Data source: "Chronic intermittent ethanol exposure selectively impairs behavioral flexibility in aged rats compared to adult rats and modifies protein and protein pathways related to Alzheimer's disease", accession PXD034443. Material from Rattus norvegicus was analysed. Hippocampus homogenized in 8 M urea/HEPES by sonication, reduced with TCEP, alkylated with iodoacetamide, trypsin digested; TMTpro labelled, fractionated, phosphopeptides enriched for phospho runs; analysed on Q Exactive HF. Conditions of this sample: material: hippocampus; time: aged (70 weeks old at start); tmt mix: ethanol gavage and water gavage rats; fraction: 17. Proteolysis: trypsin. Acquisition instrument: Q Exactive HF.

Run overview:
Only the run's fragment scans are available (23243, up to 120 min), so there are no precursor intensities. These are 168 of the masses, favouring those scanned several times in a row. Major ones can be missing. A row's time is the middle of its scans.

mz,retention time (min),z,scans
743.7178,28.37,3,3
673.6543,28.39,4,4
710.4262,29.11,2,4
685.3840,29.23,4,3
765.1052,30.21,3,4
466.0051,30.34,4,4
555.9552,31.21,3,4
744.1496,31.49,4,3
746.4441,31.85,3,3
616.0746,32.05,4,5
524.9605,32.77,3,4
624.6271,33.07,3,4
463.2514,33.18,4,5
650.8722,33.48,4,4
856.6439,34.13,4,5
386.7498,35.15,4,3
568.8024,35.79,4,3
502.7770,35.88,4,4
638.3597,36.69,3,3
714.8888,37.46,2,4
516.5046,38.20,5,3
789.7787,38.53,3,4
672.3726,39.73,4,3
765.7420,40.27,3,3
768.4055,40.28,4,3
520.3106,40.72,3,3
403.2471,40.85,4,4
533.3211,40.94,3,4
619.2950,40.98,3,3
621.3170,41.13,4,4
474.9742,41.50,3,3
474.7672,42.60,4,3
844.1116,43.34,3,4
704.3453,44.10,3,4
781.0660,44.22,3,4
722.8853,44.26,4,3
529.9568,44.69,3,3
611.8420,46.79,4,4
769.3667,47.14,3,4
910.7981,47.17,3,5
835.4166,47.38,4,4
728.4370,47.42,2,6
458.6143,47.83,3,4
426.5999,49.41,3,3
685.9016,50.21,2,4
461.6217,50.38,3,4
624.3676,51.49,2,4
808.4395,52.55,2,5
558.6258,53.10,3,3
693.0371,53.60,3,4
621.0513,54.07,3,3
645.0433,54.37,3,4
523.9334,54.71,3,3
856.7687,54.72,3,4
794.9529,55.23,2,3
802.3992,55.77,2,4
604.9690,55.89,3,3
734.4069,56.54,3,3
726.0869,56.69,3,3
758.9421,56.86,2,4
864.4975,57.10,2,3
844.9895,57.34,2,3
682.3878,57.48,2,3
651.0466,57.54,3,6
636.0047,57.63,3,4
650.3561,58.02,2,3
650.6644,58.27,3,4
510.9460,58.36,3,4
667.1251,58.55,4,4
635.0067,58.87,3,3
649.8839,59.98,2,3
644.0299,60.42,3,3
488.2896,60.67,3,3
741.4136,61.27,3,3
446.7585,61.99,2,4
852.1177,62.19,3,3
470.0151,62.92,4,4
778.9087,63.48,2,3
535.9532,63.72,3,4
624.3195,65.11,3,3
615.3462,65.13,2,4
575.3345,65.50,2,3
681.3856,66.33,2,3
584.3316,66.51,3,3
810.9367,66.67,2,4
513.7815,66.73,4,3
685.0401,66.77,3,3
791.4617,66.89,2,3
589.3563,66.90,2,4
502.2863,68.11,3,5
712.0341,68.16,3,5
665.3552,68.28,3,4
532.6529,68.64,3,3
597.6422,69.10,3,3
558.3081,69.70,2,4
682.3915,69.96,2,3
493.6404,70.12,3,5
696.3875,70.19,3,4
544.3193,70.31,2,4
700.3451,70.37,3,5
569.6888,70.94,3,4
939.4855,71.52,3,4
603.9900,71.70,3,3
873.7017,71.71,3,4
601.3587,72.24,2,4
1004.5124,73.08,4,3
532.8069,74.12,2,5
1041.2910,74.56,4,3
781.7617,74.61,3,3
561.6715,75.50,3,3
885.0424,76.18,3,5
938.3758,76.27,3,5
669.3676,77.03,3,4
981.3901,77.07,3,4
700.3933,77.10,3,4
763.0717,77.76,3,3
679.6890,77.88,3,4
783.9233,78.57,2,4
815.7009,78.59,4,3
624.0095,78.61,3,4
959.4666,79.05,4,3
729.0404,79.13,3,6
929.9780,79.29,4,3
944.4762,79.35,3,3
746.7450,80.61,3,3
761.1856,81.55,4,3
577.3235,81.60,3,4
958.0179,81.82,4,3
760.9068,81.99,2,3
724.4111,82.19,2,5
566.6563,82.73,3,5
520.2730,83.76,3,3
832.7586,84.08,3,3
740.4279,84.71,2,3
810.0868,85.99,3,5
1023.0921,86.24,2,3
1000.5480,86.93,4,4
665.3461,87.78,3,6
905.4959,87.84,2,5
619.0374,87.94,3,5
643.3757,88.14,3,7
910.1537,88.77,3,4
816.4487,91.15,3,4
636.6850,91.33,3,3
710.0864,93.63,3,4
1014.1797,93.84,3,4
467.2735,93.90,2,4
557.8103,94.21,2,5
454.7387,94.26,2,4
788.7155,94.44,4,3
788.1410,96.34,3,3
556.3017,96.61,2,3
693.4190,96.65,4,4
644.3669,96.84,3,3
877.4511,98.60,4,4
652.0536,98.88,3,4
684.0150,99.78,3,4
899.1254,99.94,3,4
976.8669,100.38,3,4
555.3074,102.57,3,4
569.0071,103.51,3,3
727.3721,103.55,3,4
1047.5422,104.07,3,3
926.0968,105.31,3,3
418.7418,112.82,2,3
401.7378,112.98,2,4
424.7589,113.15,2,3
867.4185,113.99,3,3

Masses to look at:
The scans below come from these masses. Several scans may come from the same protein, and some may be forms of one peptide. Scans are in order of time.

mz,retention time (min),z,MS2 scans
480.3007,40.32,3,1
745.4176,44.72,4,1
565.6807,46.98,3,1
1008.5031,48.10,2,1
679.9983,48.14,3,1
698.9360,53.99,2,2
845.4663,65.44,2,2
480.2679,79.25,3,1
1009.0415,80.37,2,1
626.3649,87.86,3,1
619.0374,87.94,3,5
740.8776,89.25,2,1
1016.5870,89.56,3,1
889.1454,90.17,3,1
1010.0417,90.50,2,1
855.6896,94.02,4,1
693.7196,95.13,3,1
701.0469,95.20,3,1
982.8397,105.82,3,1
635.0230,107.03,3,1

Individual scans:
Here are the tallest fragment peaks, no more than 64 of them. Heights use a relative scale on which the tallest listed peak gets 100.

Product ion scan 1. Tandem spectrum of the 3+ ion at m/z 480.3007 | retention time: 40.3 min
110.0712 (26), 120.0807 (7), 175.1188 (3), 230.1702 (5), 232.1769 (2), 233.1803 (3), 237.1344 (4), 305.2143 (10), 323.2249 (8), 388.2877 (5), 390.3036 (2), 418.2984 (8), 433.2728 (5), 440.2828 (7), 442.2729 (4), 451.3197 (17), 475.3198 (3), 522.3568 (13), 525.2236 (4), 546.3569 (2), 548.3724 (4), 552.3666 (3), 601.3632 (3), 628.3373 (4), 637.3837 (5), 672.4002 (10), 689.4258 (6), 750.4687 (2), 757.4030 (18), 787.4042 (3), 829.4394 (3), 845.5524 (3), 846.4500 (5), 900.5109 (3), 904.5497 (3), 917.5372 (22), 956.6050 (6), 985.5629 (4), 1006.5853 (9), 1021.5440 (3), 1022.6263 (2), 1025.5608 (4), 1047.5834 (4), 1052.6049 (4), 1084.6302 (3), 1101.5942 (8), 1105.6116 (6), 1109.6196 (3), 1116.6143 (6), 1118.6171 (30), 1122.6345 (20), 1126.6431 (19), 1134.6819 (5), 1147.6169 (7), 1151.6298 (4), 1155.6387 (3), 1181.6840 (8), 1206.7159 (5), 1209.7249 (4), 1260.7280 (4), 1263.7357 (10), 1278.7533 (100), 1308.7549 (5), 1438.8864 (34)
Peaks accounted for: 451.32 y(1); 522.36 y(2); 637.38 y(3); 750.47 y(4); 418.30 b(1); 689.43 b(3); 917.54 b(5); 672.40 b(3)-NH3; 900.51 b(5)-NH3; 390.30 a(1); 1438.89 prec; 305.21 cleaved tag
Top hit: [+304.2071]-IRDLDAK[+304.2071]
Reliability: very likely

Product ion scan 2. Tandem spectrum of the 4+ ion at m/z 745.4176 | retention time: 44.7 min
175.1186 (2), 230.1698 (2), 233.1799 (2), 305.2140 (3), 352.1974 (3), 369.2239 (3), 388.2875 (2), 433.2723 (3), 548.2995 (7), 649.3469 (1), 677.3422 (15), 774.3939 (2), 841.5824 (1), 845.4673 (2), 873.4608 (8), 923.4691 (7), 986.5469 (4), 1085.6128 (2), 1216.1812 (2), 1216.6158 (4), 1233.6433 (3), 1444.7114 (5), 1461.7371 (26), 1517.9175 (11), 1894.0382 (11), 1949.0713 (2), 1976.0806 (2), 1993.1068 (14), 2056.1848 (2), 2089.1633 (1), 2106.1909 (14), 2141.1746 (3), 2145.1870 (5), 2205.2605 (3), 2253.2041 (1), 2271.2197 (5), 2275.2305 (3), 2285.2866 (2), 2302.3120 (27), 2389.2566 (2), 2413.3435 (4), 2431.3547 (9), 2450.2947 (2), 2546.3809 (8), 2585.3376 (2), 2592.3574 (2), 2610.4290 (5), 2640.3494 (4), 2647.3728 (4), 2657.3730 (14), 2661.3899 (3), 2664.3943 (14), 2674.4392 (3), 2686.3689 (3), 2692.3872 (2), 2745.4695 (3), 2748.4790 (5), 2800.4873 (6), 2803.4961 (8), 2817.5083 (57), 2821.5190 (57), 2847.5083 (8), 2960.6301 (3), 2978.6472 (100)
Peaks accounted for: 175.12 y(1); 369.22 y(3); 923.47 y(8); 1233.64 y(11); 1461.74 y(13); 1894.04 y(14); 1993.11 y(15); 2106.19 y(16); 2205.26 y(17); 2302.31 y(18); 2431.35 y(19); 1216.18 y(19)^2; 2546.38 y(20); 433.27 b(1); 548.30 b(2); 677.34 b(3); 774.39 b(4); 873.46 b(5); 986.55 b(6); 1085.61 b(7); 1517.92 b(8); 2056.18 b(13); 2610.43 b(18); 352.20 y(3)-NH3; 1216.62 y(11)-NH3; 1444.71 y(13)-NH3; 1976.08 y(15)-NH3; 2089.16 y(16)-NH3; 2285.29 y(18)-NH3; 2413.34 y(19)-H2O; 649.35 a(3); 845.47 a(5); 2978.65 prec; 841.58 internal PVIVK[+304.2071]; 305.21 cleaved tag
Top hit: [+304.2071]-QDEPVIVK[+304.2071]PMPGRPNTQNPPR
Reliability: near certain

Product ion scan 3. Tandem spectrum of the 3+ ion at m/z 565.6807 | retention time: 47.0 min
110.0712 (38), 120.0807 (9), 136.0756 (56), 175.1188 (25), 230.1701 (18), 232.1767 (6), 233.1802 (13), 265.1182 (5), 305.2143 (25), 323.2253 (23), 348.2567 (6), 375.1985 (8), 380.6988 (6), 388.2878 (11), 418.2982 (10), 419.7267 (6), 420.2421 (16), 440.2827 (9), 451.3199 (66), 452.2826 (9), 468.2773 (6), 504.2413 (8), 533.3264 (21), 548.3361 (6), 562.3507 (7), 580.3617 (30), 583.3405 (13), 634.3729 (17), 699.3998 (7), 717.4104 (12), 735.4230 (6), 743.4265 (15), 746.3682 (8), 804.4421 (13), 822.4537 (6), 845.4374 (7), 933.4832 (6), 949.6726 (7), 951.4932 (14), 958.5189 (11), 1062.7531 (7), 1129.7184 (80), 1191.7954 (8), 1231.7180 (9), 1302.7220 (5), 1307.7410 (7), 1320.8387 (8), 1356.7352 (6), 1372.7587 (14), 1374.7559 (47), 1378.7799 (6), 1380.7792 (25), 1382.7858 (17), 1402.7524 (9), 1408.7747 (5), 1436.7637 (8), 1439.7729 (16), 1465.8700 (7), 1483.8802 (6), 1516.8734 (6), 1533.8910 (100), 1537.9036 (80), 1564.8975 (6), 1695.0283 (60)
Peaks accounted for: 175.12 y(1); 375.20 y(3); 504.24 y(4); 746.37 y(6); 845.44 y(7); 958.52 y(8); 949.67 b(3); 1062.75 b(4); 1191.80 b(5); 1320.84 b(6); 1695.03 prec; 305.21 cleaved tag
Top hit: [+304.2071]-K[+304.2071]LVIEEAER
Reliability: very likely

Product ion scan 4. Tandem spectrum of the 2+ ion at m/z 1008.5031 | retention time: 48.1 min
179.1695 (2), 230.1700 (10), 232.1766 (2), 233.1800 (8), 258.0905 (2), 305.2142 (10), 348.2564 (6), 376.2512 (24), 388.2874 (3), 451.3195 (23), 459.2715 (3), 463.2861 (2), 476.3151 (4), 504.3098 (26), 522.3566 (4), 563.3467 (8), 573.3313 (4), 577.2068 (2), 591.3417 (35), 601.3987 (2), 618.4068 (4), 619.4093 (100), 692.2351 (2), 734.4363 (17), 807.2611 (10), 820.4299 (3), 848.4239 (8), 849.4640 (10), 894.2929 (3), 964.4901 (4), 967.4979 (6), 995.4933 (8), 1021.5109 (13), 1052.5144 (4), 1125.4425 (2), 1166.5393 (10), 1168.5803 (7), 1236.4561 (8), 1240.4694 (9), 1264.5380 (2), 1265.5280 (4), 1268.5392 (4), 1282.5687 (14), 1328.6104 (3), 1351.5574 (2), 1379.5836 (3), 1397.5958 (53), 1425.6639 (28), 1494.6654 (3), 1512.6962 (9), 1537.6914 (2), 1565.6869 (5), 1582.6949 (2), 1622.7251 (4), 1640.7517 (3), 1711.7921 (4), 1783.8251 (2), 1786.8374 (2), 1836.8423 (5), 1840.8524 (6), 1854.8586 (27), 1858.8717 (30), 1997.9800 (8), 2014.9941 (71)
Peaks accounted for: 451.32 y(1); 522.36 y(2); 619.41 y(3); 734.44 y(4); 849.46 y(5); 964.49 y(6); 1021.51 y(7); 1168.58 y(8); 1328.61 y(9); 1425.66 y(10); 1512.70 y(11); 1640.75 y(12); 376.25 b(1); 504.31 b(2); 591.34 b(3); 848.42 b(5); 995.49 b(6); 1052.51 b(7); 1282.57 b(9); 1397.60 b(10); 1565.69 b(12); 601.40 y(3)-H2O; 573.33 b(3)-H2O; 1379.58 b(10)-H2O; 348.26 a(1); 476.32 a(2); 563.35 a(3); 820.43 a(5); 967.50 a(6); 1537.69 a(12); 258.09 internal PC[+57.0215]; 577.21 internal PC[+57.0215]FGD; 692.24 internal PC[+57.0215]FGDD; 305.21 cleaved tag
Top hit: [+304.2071]-AQSPC[+57.0215]FGDDDPAK[+304.2071]
Reliability: near certain

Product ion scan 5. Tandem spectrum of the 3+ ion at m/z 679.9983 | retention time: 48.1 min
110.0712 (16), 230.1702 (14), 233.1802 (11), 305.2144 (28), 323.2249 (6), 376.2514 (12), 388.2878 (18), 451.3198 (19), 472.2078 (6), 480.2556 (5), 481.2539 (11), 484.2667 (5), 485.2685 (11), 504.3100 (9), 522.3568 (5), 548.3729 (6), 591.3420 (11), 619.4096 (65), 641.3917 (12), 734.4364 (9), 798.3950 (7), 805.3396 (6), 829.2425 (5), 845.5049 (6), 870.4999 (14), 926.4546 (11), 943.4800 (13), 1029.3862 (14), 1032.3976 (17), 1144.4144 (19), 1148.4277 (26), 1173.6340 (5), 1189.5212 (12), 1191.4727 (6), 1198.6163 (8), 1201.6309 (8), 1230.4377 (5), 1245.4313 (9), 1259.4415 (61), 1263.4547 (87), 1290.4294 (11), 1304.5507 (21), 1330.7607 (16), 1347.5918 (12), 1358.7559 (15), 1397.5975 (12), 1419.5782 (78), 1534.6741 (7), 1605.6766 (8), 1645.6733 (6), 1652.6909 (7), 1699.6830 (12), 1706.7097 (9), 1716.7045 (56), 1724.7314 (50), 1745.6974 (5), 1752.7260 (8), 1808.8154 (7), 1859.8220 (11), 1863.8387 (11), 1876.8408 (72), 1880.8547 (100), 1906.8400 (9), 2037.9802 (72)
Relative to scan 4, the neutral mass is about 21.98 Da heavier. The peaks in common include that scan's b(1), b(2), b(3), y(1), y(2), y(3) and y(4). Shifted by that mass: that scan's b(9) to 1304.55, b(10) to 1419.58, y(11) to 1534.67.
Peaks accounted for: 451.32 y(1); 522.36 y(2); 619.41 y(3); 734.44 y(4); 1534.67 y(11); 376.25 b(1); 504.31 b(2); 591.34 b(3); 1189.52 b(8); 1304.55 b(9); 1419.58 b(10); 2037.98 prec; 305.21 cleaved tag
Top hit: [+304.2071]-AQSPC[+57.0215]FGDDDPAK[+304.2071] with a sodium ion in place of a proton (+21.982 Da); the site is not settled
Reliability: very likely

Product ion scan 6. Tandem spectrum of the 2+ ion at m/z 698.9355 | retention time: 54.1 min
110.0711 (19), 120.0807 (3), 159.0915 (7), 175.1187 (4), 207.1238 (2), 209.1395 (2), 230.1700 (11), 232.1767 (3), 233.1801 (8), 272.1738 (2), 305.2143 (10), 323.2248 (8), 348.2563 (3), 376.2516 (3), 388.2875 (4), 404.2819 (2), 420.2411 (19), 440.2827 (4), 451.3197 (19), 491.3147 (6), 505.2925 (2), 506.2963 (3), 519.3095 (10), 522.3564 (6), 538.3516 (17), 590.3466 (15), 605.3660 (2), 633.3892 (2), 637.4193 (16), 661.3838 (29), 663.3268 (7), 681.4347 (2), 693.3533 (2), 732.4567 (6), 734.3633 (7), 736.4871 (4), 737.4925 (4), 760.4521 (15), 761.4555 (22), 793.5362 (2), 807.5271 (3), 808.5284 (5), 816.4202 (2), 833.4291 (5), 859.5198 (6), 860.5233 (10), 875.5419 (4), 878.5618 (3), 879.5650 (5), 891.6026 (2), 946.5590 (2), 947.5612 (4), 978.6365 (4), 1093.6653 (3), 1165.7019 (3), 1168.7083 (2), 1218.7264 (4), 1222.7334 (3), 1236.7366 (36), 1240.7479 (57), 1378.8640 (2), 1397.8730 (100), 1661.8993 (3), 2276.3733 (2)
Peaks accounted for: 451.32 y(1); 538.35 y(2); 637.42 y(3); 736.49 y(4); 807.53 y(5); 878.56 y(6); 420.24 b(1); 519.31 b(2); 590.35 b(3); 661.38 b(4); 760.45 b(5); 859.52 b(6); 946.56 b(7); 491.31 a(2); 633.39 a(4); 732.46 a(5); 305.21 cleaved tag
Top hit: [+304.2071]-DVAAVVSK[+304.2071]
Reliability: near certain

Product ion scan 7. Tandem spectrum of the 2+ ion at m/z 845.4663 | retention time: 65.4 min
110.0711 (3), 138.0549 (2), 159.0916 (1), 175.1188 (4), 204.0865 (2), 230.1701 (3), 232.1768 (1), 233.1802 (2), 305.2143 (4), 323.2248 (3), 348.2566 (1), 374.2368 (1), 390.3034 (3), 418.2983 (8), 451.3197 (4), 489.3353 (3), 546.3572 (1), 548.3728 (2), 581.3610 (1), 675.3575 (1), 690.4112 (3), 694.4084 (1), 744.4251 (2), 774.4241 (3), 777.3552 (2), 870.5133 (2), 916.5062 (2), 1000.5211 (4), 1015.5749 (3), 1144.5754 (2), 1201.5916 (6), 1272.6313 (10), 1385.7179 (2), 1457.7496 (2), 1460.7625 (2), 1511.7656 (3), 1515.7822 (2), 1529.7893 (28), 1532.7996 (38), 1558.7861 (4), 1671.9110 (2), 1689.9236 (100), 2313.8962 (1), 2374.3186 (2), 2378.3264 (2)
Peaks accounted for: 175.12 y(1); 675.36 y(6); 774.42 y(7); 1000.52 y(9); 1144.58 y(11); 1201.59 y(12); 1272.63 y(13); 418.30 b(1); 489.34 b(2); 546.36 b(3); 690.41 b(5); 916.51 b(7); 1015.57 b(8); 390.30 a(1); 1689.92 prec; 159.09 W immonium; 305.21 cleaved tag
Top hit: [+304.2071]-LAGGSPEVWAGSVR
Reliability: near certain

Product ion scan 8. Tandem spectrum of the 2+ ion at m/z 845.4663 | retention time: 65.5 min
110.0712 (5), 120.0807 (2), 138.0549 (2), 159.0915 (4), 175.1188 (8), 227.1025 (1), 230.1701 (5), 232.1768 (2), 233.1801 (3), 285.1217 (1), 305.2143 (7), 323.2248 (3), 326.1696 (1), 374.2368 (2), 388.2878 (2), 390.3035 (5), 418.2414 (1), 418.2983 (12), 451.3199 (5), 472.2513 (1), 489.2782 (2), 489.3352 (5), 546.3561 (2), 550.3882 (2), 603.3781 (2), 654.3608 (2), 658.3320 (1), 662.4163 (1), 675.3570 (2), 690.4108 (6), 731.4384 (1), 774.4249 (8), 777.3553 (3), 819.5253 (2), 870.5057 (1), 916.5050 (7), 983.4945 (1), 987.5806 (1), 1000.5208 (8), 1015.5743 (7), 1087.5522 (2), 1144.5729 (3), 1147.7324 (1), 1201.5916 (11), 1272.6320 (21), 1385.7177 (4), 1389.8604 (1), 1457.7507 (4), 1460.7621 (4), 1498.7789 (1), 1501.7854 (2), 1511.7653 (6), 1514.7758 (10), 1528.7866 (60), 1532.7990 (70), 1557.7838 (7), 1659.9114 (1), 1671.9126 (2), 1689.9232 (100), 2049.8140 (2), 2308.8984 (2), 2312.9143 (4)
The same precursor as scan 7 and at about the same time. The peaks in common include that scan's b(8), y(1), y(6), y(7), y(9), y(11), y(12) and y(13).
Peaks accounted for: 175.12 y(1); 418.24 y(4); 489.28 y(5); 675.36 y(6); 774.42 y(7); 1000.52 y(9); 1087.55 y(10); 1144.57 y(11); 1201.59 y(12); 1272.63 y(13); 418.30 b(1); 489.34 b(2); 546.36 b(3); 603.38 b(4); 690.41 b(5); 916.51 b(7); 1015.57 b(8); 472.25 y(5)-NH3; 658.33 y(6)-NH3; 983.49 y(9)-NH3; 390.30 a(1); 662.42 a(5); 987.58 a(8); 1689.92 prec; 326.17 internal PEV; 159.09 W immonium; 305.21 cleaved tag
Top hit: [+304.2071]-LAGGSPEVWAGSVR
Reliability: near certain

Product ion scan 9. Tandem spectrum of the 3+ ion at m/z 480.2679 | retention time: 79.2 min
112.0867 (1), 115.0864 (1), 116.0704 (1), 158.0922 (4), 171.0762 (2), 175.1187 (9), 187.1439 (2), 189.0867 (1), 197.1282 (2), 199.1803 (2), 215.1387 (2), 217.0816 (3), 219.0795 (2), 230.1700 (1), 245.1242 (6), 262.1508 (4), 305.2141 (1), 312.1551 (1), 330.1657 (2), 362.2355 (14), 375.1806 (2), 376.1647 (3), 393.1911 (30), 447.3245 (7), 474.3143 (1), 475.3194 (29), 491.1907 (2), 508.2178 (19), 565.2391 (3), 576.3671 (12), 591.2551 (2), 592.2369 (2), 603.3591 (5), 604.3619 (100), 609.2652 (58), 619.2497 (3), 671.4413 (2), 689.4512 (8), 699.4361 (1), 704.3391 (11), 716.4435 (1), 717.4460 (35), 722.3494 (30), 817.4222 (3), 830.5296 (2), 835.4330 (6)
Peaks accounted for: 175.12 y(1); 262.15 y(2); 393.19 y(3); 508.22 y(4); 609.27 y(5); 722.35 y(6); 835.43 y(7); 362.24 b(1); 475.32 b(2); 604.36 b(3); 717.45 b(4); 830.53 b(5); 158.09 y(1)-NH3; 245.12 y(2)-NH3; 375.18 y(3)-H2O; 376.16 y(3)-NH3; 491.19 y(4)-NH3; 591.26 y(5)-H2O; 592.24 y(5)-NH3; 704.34 y(6)-H2O; 817.42 y(7)-H2O; 699.44 b(4)-H2O; 447.32 a(2); 576.37 a(3); 689.45 a(4); 187.14 internal LT-CO; 189.09 internal TD-CO; 197.13 internal LT-H2O; 215.14 internal LT; 217.08 internal TD; 219.08 internal MS; 312.16 internal LTD-H2O; 330.17 internal LTD; 112.09 R-NH3 immonium; 305.21 cleaved tag
Top hit: [+304.2071]-GLEILTDMSR
Reliability: near certain

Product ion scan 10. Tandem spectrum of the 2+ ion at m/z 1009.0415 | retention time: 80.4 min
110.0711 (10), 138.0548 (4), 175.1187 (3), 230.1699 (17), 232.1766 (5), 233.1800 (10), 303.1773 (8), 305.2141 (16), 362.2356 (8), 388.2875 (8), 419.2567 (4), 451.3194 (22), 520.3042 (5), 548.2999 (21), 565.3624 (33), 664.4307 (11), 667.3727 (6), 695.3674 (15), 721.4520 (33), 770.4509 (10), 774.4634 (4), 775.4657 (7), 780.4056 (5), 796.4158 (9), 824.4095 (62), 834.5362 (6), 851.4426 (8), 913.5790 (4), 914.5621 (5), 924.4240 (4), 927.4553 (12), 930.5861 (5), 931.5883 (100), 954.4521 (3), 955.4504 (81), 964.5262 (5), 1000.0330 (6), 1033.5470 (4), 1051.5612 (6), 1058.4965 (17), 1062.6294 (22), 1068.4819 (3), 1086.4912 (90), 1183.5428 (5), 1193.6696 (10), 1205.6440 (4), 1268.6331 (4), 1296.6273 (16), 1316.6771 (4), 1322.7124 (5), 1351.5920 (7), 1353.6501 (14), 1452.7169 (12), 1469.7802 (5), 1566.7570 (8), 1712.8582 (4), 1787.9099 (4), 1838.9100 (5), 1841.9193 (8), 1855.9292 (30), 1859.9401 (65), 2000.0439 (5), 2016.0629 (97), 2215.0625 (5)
Peaks accounted for: 451.32 y(1); 565.36 y(2); 664.43 y(3); 721.45 y(4); 834.54 y(5); 931.59 y(6); 1062.63 y(7); 1193.67 y(8); 1322.71 y(9); 1469.78 y(10); 362.24 b(1); 419.26 b(2); 548.30 b(3); 695.37 b(4); 824.41 b(5); 955.45 b(6); 1086.49 b(7); 1183.54 b(8); 1296.63 b(9); 1353.65 b(10); 1452.72 b(11); 1566.76 b(12); 914.56 y(6)-NH3; 1068.48 b(7)-H2O; 520.30 a(3); 667.37 a(4); 796.42 a(5); 927.46 a(6); 1058.50 a(7); 1268.63 a(9); 1000.03 prec-H2O^2; 305.21 cleaved tag
Top hit: [+304.2071]-GGEFEMMPLGVNK[+304.2071]
Reliability: near certain

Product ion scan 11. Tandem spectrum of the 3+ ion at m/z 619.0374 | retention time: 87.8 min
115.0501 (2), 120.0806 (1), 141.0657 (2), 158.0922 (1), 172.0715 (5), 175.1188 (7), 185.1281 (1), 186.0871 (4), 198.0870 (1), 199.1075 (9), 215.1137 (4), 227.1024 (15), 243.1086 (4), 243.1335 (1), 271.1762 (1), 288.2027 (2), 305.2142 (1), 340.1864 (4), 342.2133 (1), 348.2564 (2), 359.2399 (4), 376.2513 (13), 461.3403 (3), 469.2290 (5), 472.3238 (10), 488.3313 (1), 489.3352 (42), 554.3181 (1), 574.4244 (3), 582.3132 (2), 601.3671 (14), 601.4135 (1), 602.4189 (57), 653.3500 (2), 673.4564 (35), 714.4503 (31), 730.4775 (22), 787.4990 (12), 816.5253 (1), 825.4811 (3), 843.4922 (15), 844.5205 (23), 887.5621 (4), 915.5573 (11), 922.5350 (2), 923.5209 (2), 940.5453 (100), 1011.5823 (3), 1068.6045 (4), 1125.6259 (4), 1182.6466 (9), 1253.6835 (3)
Peaks accounted for: 175.12 y(1); 288.20 y(2); 359.24 y(3); 472.32 y(4); 601.37 y(5); 714.45 y(6); 843.49 y(7); 940.55 y(8); 1011.58 y(9); 1068.60 y(10); 1125.63 y(11); 1182.65 y(12); 1253.68 y(13); 376.25 b(1); 489.34 b(2); 602.42 b(3); 673.46 b(4); 730.48 b(5); 787.50 b(6); 844.52 b(7); 915.56 b(8); 158.09 y(1)-NH3; 271.18 y(2)-NH3; 342.21 y(3)-NH3; 825.48 y(7)-H2O; 922.54 y(8)-H2O; 923.52 y(8)-NH3; 348.26 a(1); 461.34 a(2); 574.42 a(3); 816.53 a(7); 887.56 a(8); 115.05 internal GG; 172.07 internal GGG; 185.13 internal IA; 186.09 internal AGG; 199.11 internal PE-CO; 227.10 internal PE; 243.11 internal AGGG; 243.13 internal EI; 340.19 internal PEI; 469.23 internal PEIE; 582.31 internal PEIEL; 653.35 internal PEIELA; 305.21 cleaved tag
Top hit: [+304.2071]-ALIAGGGAPEIELALR
Reliability: near certain

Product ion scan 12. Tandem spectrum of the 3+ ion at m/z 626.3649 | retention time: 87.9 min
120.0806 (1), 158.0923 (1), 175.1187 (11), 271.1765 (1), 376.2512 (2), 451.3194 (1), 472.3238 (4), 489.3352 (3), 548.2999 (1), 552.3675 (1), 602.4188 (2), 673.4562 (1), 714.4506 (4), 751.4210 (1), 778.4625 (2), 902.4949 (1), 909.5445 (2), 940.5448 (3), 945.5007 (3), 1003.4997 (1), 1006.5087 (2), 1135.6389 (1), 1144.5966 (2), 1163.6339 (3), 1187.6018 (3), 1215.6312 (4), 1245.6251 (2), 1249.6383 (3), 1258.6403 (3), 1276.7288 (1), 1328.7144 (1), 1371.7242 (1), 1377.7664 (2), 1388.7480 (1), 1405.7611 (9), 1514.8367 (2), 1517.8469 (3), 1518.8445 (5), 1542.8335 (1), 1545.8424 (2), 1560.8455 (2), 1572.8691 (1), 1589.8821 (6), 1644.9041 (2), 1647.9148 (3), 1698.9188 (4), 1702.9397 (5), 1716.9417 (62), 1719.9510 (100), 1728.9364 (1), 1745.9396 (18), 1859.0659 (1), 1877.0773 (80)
Against scan 11, the neutral mass is about 21.98 Da heavier. The peaks in common include that scan's b(1), b(2), b(3), b(4), y(1), y(4) and y(6).
Peaks accounted for: 175.12 y(1); 472.32 y(4); 714.45 y(6); 1388.75 y(14); 751.42 y(15)^2; 376.25 b(1); 489.34 b(2); 602.42 b(3); 673.46 b(4); 1163.63 b(10); 1276.73 b(11); 1405.76 b(12); 1518.84 b(13); 1589.88 b(14); 158.09 y(1)-NH3; 271.18 y(2)-NH3; 945.50 y(8)-NH3; 1187.60 y(12)-NH3; 1258.64 y(13)-NH3; 1371.72 y(14)-NH3; 1135.64 a(10); 1377.77 a(12); 1877.08 prec
Top hit: [+304.2071]-ALIAGGGAPEIELALR with a sodium ion in place of a proton (+21.982 Da); the site is not settled
Reliability: very likely

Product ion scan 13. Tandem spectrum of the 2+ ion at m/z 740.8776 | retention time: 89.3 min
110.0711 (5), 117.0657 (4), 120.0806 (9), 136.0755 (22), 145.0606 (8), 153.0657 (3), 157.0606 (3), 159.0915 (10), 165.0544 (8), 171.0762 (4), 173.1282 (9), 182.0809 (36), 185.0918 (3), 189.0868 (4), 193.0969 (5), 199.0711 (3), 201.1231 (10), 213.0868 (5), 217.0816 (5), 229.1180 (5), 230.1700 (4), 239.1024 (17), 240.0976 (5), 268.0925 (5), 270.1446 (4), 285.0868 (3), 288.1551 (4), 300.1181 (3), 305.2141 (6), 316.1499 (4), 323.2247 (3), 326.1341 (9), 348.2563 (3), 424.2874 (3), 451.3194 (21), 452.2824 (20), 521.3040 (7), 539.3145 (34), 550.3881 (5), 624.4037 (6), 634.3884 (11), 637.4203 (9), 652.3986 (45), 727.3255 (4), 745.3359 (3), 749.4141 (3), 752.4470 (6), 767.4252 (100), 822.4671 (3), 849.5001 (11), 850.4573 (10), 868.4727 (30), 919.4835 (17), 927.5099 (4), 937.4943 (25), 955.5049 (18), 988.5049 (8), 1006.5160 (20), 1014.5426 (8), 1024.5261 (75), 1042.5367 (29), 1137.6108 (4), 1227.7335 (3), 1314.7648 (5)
Peaks accounted for: 182.08 y(1); 239.10 y(2); 326.13 y(3); 452.28 b(1); 539.31 b(2); 652.40 b(3); 767.43 b(4); 868.47 b(5); 955.50 b(6); 1042.54 b(7); 521.30 b(2)-H2O; 634.39 b(3)-H2O; 749.41 b(4)-H2O; 850.46 b(5)-H2O; 937.49 b(6)-H2O; 1024.53 b(7)-H2O; 1137.61 b(8)-H2O; 424.29 a(1); 624.40 a(3); 927.51 a(6); 1014.54 a(7); 117.07 internal SG-CO; 145.06 internal SG; 171.08 internal TS-H2O; 173.13 internal SI-CO; 189.09 internal TS; 199.07 internal DT-H2O; 201.12 internal SI; 217.08 internal DT; 229.12 internal ID; 270.14 internal SSI-H2O; 288.16 internal SSI; 316.15 internal SID; 120.08 F immonium; 136.08 Y immonium; 305.21 cleaved tag
Top hit: [+304.2071]-FSIDTSSISGY
Reliability: near certain

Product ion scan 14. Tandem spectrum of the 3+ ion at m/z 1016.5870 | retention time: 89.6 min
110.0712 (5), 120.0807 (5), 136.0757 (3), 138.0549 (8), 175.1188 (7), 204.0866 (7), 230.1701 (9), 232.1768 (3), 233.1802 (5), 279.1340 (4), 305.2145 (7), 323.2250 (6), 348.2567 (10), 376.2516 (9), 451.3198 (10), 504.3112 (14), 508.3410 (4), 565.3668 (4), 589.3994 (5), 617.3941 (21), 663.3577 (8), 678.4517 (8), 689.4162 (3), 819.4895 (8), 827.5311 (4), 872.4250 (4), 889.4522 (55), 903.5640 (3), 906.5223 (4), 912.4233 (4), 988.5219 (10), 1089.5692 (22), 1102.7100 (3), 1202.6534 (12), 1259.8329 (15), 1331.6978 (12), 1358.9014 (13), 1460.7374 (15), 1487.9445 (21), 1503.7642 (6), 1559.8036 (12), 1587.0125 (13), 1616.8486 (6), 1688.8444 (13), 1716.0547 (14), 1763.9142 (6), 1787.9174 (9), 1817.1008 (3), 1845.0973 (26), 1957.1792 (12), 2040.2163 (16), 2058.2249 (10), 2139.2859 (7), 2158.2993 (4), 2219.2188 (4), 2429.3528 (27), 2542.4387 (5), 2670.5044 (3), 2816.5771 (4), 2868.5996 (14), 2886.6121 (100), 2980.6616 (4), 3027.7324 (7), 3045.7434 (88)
Peaks accounted for: 175.12 y(1); 663.36 y(5); 889.45 y(7); 988.52 y(8); 1089.57 y(9); 1202.65 y(10); 1331.70 y(11); 1460.74 y(12); 1559.80 y(13); 1688.84 y(14); 1787.92 y(15); 376.25 b(1); 504.31 b(2); 617.39 b(3); 827.53 b(5); 1259.83 b(6); 1358.90 b(7); 1487.94 b(8); 1587.01 b(9); 1716.05 b(10); 1845.10 b(11); 2158.30 b(14); 872.43 y(7)-NH3; 348.26 a(1); 589.40 a(3); 1817.10 a(11); 120.08 F immonium; 305.21 cleaved tag
Top hit: [+304.2071]-AQLPLK[+304.2071]VEVEEITVPENFVQR with an M+1 precursor
Reliability: near certain

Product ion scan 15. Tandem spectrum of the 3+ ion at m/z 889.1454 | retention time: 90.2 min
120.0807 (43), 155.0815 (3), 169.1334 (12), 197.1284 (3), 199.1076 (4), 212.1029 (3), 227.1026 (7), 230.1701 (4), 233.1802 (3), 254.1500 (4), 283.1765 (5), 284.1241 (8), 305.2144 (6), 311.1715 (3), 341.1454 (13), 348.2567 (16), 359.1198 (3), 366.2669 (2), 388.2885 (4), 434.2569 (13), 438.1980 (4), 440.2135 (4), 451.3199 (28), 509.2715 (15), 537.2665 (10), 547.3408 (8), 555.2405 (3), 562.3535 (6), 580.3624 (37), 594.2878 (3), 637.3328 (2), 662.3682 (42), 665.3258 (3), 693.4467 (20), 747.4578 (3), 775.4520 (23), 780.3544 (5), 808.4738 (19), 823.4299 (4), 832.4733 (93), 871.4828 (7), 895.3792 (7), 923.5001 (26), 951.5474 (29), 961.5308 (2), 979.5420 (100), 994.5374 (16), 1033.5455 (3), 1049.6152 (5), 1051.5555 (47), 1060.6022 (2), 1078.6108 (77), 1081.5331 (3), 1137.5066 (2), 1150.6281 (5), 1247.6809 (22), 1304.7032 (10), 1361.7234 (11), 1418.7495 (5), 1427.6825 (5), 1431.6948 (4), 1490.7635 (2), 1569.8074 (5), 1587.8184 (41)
Peaks accounted for: 451.32 y(1); 580.36 y(2); 693.45 y(3); 808.47 y(4); 923.50 y(5); 994.54 y(6); 1051.56 y(7); 1150.63 y(8); 1247.68 y(9); 1490.76 y(12); 1587.82 y(13); 434.26 b(1); 547.34 b(2); 662.37 b(3); 775.45 b(4); 832.47 b(5); 979.54 b(6); 1078.61 b(7); 1304.70 b(9); 1361.72 b(10); 1418.75 b(11); 562.35 y(2)-H2O; 1033.55 y(7)-H2O; 1569.81 y(13)-H2O; 961.53 b(6)-H2O; 1060.60 b(7)-H2O; 747.46 a(4); 951.55 a(6); 155.08 internal GP; 169.13 internal VP-CO; 197.13 internal VP; 199.11 internal PE-CO; 212.10 internal GGP; 227.10 internal PE; 254.15 internal GPV; 284.12 internal PEG; 311.17 internal GGPV; 341.15 internal PEGG; 359.12 internal GADD; 438.20 internal PEGGP; 440.21 internal PVGAD; 537.27 internal PEGGPV; 555.24 internal PVGADD; 120.08 F immonium; 305.21 cleaved tag
Top hit: [+304.2071]-EIDLGFVPEGGPVGADDIEK[+304.2071]
Reliability: near certain

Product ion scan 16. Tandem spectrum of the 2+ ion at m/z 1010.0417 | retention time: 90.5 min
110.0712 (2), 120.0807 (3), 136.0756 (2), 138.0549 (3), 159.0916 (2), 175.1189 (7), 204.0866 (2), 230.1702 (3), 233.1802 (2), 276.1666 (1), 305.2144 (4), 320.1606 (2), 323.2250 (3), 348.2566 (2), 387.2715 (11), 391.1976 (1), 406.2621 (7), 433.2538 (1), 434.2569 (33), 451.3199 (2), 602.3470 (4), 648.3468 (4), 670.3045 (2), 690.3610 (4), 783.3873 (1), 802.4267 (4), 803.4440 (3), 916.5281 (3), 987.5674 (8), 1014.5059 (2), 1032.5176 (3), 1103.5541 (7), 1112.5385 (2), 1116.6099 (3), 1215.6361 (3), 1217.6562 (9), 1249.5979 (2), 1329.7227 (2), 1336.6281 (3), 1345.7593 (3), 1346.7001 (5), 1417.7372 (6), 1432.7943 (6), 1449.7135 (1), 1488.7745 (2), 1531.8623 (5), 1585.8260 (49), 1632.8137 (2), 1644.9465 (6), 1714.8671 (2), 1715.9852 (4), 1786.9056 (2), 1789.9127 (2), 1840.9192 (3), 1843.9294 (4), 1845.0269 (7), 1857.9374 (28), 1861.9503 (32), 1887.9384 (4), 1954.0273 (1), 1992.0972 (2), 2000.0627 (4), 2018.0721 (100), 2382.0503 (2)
Peaks accounted for: 175.12 y(1); 387.27 y(3); 690.36 y(6); 803.44 y(7); 916.53 y(8); 987.57 y(9); 1116.61 y(10); 1217.66 y(11); 1346.70 y(12); 1417.74 y(13); 1488.77 y(14); 1585.83 y(15); 434.26 b(1); 602.35 b(3); 802.43 b(5); 1032.52 b(7); 1103.55 b(8); 1329.72 b(10); 1632.81 b(13); 1014.51 b(7)-H2O; 406.26 a(1); 305.21 cleaved tag
Top hit: [+304.2071]-EPAAETEALLGMDLVR
Reliability: near certain

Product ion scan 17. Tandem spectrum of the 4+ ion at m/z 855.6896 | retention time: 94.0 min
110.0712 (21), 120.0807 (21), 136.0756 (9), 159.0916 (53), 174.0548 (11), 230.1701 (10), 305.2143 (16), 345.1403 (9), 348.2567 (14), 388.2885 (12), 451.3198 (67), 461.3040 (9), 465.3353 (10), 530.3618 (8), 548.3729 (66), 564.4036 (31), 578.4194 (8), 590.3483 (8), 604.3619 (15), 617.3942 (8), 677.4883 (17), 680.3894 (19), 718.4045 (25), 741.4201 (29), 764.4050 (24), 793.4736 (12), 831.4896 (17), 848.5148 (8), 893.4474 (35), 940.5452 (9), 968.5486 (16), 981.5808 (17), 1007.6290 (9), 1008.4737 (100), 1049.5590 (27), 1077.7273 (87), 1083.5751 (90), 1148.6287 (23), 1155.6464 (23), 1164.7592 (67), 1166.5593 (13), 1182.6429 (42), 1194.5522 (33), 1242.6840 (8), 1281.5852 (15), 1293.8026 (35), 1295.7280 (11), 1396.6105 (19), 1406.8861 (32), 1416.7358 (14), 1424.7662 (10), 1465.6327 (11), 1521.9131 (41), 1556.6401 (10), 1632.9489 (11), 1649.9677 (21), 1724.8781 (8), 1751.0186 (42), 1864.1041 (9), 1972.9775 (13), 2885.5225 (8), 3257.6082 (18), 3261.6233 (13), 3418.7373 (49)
Peaks accounted for: 451.32 y(1); 548.37 y(2); 1077.73 y(4); 1164.76 y(5); 1293.80 y(6); 1406.89 y(7); 1521.91 y(8); 1649.97 y(9); 1751.02 y(10); 1864.10 y(11); 764.41 b(3); 893.45 b(4); 1008.47 b(5); 1194.55 b(6); 1281.59 b(7); 1396.61 b(8); 1556.64 b(9); 530.36 y(2)-H2O; 1632.95 y(9)-NH3; 1166.56 a(6); 345.14 internal TQD; 617.39 internal SPK[+304.2071]; 159.09 W immonium; 305.21 cleaved tag
Top hit: [+304.2071]-WSWEDWSDC[+57.0215]LTQDLESPK[+304.2071]PK[+304.2071]
Reliability: near certain

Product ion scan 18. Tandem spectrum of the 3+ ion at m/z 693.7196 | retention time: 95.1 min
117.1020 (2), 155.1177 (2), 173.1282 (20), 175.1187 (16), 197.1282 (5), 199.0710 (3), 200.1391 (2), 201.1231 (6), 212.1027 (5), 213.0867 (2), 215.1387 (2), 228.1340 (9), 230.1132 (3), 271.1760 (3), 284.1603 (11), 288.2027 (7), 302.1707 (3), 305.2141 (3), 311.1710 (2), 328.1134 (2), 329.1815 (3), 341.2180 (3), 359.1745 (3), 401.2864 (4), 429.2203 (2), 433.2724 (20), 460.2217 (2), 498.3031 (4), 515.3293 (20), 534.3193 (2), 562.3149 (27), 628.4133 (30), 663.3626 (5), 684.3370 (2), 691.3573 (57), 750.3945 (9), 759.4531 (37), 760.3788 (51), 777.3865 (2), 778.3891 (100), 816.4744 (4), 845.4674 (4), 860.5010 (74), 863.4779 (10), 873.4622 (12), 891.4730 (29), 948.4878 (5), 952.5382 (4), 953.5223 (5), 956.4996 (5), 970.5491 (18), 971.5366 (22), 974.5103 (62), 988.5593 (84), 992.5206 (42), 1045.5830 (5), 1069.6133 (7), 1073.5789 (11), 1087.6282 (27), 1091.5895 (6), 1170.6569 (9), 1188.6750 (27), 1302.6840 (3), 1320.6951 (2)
Peaks accounted for: 175.12 y(1); 288.20 y(2); 401.29 y(3); 515.33 y(4); 628.41 y(5); 759.45 y(6); 860.50 y(7); 988.56 y(8); 1087.63 y(9); 1188.68 y(10); 433.27 b(1); 562.31 b(2); 691.36 b(3); 778.39 b(4); 891.47 b(5); 992.52 b(6); 1091.59 b(7); 1320.70 b(9); 271.18 y(2)-NH3; 498.30 y(4)-NH3; 970.55 y(8)-H2O; 971.54 y(8)-NH3; 1069.61 y(9)-H2O; 1170.66 y(10)-H2O; 760.38 b(4)-H2O; 873.46 b(5)-H2O; 974.51 b(6)-H2O; 1073.58 b(7)-H2O; 1302.68 b(9)-H2O; 534.32 a(2); 663.36 a(3); 750.39 a(4); 863.48 a(5); 173.13 internal SI-CO; 197.13 internal IT-H2O; 200.14 internal VQ-CO; 201.12 internal SI; 212.10 internal QT-H2O; 215.14 internal IT; 228.13 internal VQ; 230.11 internal QT; 284.16 internal SIT-H2O; 302.17 internal SIT; 311.17 internal TVQ-H2O; 329.18 internal TVQ; 341.22 internal INI; 359.17 internal MIN; 460.22 internal VQTM; 305.21 cleaved tag
Top hit: [+304.2071]-QEESITVQTMINILR
Reliability: near certain

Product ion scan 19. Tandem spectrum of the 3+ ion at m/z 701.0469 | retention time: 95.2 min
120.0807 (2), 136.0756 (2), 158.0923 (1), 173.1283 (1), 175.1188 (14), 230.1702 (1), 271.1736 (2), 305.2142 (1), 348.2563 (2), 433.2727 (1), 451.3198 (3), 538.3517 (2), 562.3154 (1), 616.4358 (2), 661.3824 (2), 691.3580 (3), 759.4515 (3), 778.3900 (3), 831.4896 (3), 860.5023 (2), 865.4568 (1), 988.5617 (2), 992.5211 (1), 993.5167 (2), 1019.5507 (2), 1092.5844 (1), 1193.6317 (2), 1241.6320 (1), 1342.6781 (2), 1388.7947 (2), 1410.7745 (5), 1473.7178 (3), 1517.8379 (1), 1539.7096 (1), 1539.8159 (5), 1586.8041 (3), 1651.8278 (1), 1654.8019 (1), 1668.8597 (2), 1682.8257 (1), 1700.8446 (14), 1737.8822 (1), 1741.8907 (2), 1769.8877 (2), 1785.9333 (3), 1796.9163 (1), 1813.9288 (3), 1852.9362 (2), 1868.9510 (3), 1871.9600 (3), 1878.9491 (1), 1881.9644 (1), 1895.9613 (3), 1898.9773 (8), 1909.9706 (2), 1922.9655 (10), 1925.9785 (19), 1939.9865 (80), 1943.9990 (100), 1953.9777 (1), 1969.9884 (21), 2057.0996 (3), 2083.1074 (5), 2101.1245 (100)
Peaks accounted for: none
Top hit: none found

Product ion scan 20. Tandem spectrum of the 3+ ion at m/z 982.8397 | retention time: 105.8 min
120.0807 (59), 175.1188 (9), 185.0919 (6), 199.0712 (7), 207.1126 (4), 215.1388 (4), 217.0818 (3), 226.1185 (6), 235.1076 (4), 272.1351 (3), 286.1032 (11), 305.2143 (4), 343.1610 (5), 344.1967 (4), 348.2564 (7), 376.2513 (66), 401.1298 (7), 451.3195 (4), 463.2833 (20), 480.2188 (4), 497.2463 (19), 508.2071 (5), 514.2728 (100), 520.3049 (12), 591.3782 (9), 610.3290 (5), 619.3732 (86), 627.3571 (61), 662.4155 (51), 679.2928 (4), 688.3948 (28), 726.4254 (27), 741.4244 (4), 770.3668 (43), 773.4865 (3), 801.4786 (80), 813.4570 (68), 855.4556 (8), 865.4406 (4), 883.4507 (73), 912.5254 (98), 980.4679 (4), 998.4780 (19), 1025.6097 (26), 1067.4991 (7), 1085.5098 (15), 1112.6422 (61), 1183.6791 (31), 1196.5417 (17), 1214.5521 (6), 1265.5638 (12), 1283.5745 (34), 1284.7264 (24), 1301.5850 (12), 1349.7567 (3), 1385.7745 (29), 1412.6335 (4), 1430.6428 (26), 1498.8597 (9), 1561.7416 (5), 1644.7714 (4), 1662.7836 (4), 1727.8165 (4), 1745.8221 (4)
Peaks accounted for: 175.12 y(1); 514.27 y(4); 627.36 y(5); 726.43 y(6); 813.46 y(7); 912.53 y(8); 1025.61 y(9); 1112.64 y(10); 1183.68 y(11); 1284.73 y(12); 1385.77 y(13); 1498.86 y(14); 376.25 b(1); 463.28 b(2); 520.30 b(3); 619.37 b(4); 770.37 b(5); 883.45 b(6); 998.48 b(7); 1085.51 b(8); 1214.55 b(9); 1301.59 b(10); 1561.74 b(12); 1662.78 b(13); 272.14 y(2)-NH3; 497.25 y(4)-NH3; 610.33 y(5)-NH3; 741.42 y(14)-NH3^2; 865.44 b(6)-H2O; 980.47 b(7)-H2O; 1067.50 b(8)-H2O; 1196.54 b(9)-H2O; 1283.57 b(10)-H2O; 1430.64 b(11)-H2O; 1644.77 b(13)-H2O; 1745.82 b(14)-H2O; 348.26 a(1); 591.38 a(4); 855.46 a(6); 199.07 internal SE-H2O; 207.11 internal SF-CO; 215.14 internal LT; 217.08 internal SE; 226.12 internal PQ; 235.11 internal SF; 120.08 F immonium; 305.21 cleaved tag
Top hit: [+304.2071]-ASGVC[+47.9847]IDSESFLTTASIVSVLPQNR
Reliability: very likely

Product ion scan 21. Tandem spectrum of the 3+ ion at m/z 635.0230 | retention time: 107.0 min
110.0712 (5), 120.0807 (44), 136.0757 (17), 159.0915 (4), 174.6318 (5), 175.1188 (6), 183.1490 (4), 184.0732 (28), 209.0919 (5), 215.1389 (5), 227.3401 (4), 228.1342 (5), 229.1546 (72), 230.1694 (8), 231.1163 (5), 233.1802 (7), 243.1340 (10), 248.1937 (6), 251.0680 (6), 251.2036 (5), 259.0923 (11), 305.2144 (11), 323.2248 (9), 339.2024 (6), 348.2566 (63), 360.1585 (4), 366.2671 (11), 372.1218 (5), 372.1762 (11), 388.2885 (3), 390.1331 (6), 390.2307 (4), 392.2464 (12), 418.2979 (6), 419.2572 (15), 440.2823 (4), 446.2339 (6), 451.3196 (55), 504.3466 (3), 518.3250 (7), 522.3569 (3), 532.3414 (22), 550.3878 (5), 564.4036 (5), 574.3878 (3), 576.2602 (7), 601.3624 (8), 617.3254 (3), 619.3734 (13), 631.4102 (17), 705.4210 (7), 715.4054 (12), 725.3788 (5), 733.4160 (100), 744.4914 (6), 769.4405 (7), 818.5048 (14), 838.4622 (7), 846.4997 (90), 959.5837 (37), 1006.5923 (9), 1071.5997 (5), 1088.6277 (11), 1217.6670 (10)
Peaks accounted for: 229.15 y(2); 419.26 b(2); 532.34 b(3); 619.37 b(4); 733.42 b(5); 846.50 b(6); 959.58 b(7); 1088.63 b(8); 1217.67 b(9); 339.20 y(3)-H2O; 601.36 b(4)-H2O; 715.41 b(5)-H2O; 1071.60 b(8)-NH3; 504.35 a(3); 705.42 a(5); 818.50 a(6); 215.14 internal LE-CO; 228.13 internal NI; 231.12 internal MV; 243.13 internal LE; 259.09 internal EE; 360.16 internal EMV; 372.12 internal EEM-H2O; 372.18 internal LEE; 390.13 internal EEM; 305.21 cleaved tag
Top hit: [+304.2071]-GGISNILEEMVVQPL
Reliability: near certain

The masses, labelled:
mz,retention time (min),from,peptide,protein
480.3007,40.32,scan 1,[+304.2071]-IRDLDAK[+304.2071],Mia3
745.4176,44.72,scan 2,[+304.2071]-QDEPVIVK[+304.2071]PMPGRPNTQNPPR,Mia3
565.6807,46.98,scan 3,[+304.2071]-K[+304.2071]LVIEEAER,Cct4
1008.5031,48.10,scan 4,[+304.2071]-AQSPC[+57.0215]FGDDDPAK[+304.2071],Scrn1
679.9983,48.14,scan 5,[+304.2071]-AQSPC[+57.0215]FGDDDPAK[+304.2071] with a sodium ion in place of a proton (+21.982 Da) (unlocalised),Scrn1
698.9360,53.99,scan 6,[+304.2071]-DVAAVVSK[+304.2071],Mia3
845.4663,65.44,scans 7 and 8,[+304.2071]-LAGGSPEVWAGSVR,Mia3
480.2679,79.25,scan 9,[+304.2071]-GLEILTDMSR,Cct4
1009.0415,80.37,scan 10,[+304.2071]-GGEFEMMPLGVNK[+304.2071],Mug1
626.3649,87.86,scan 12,"[+304.2071]-ALIAGGGAPEIELALR, carrying a sodium ion in place of a proton (+21.982 Da) at an undetermined site",Cct4
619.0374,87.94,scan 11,[+304.2071]-ALIAGGGAPEIELALR,Cct4
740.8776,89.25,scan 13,[+304.2071]-FSIDTSSISGY,Mug1 (or a close relative)
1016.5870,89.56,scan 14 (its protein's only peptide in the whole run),[+304.2071]-AQLPLK[+304.2071]VEVEEITVPENFVQR with an M+1 precursor,Fcsk (rests on one peptide)
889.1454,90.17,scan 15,[+304.2071]-EIDLGFVPEGGPVGADDIEK[+304.2071],Mia3
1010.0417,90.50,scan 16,[+304.2071]-EPAAETEALLGMDLVR,Scrn1
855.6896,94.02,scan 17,[+304.2071]-WSWEDWSDC[+57.0215]LTQDLESPK[+304.2071]PK[+304.2071],Ncbp1
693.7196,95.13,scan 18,[+304.2071]-QEESITVQTMINILR,Scrn1
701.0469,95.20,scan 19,unassigned,-
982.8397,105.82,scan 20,[+304.2071]-ASGVC[+47.9847]IDSESFLTTASIVSVLPQNR,Scrn1
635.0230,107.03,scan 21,[+304.2071]-GGISNILEEMVVQPL,Cct4

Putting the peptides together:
- Scans 1, 2, 6, 7, 8 and 15: 5 peptides of MIA SH3 domain ER export factor 3 (Mia3, A0ABK0LMS4). These scans cover residues 78-91, 643-650, 989-995, 1126-1145 and 1703-1723 of its 1968 residues.
- Scans 3, 9, 11, 12 and 21: 4 peptides of T-complex protein 1 subunit delta (Cct4, Q7TPB1). These scans cover residues 144-153, 395-403, 420-435 and 498-512 of its 539 residues.
- Scans 4, 5, 16, 18 and 20: 4 peptides of Secernin-1 (Scrn1, Q6AY84). These scans cover residues 99-114, 245-259, 262-286 and 320-332 of its 414 residues.
- Scans 10 and 13: 2 peptides of Murinoglobulin-1 (Mug1, Q03626). These scans cover residues 405-415 and 710-722 of its 1487 residues. 1 of the peptides could also come from a close relative.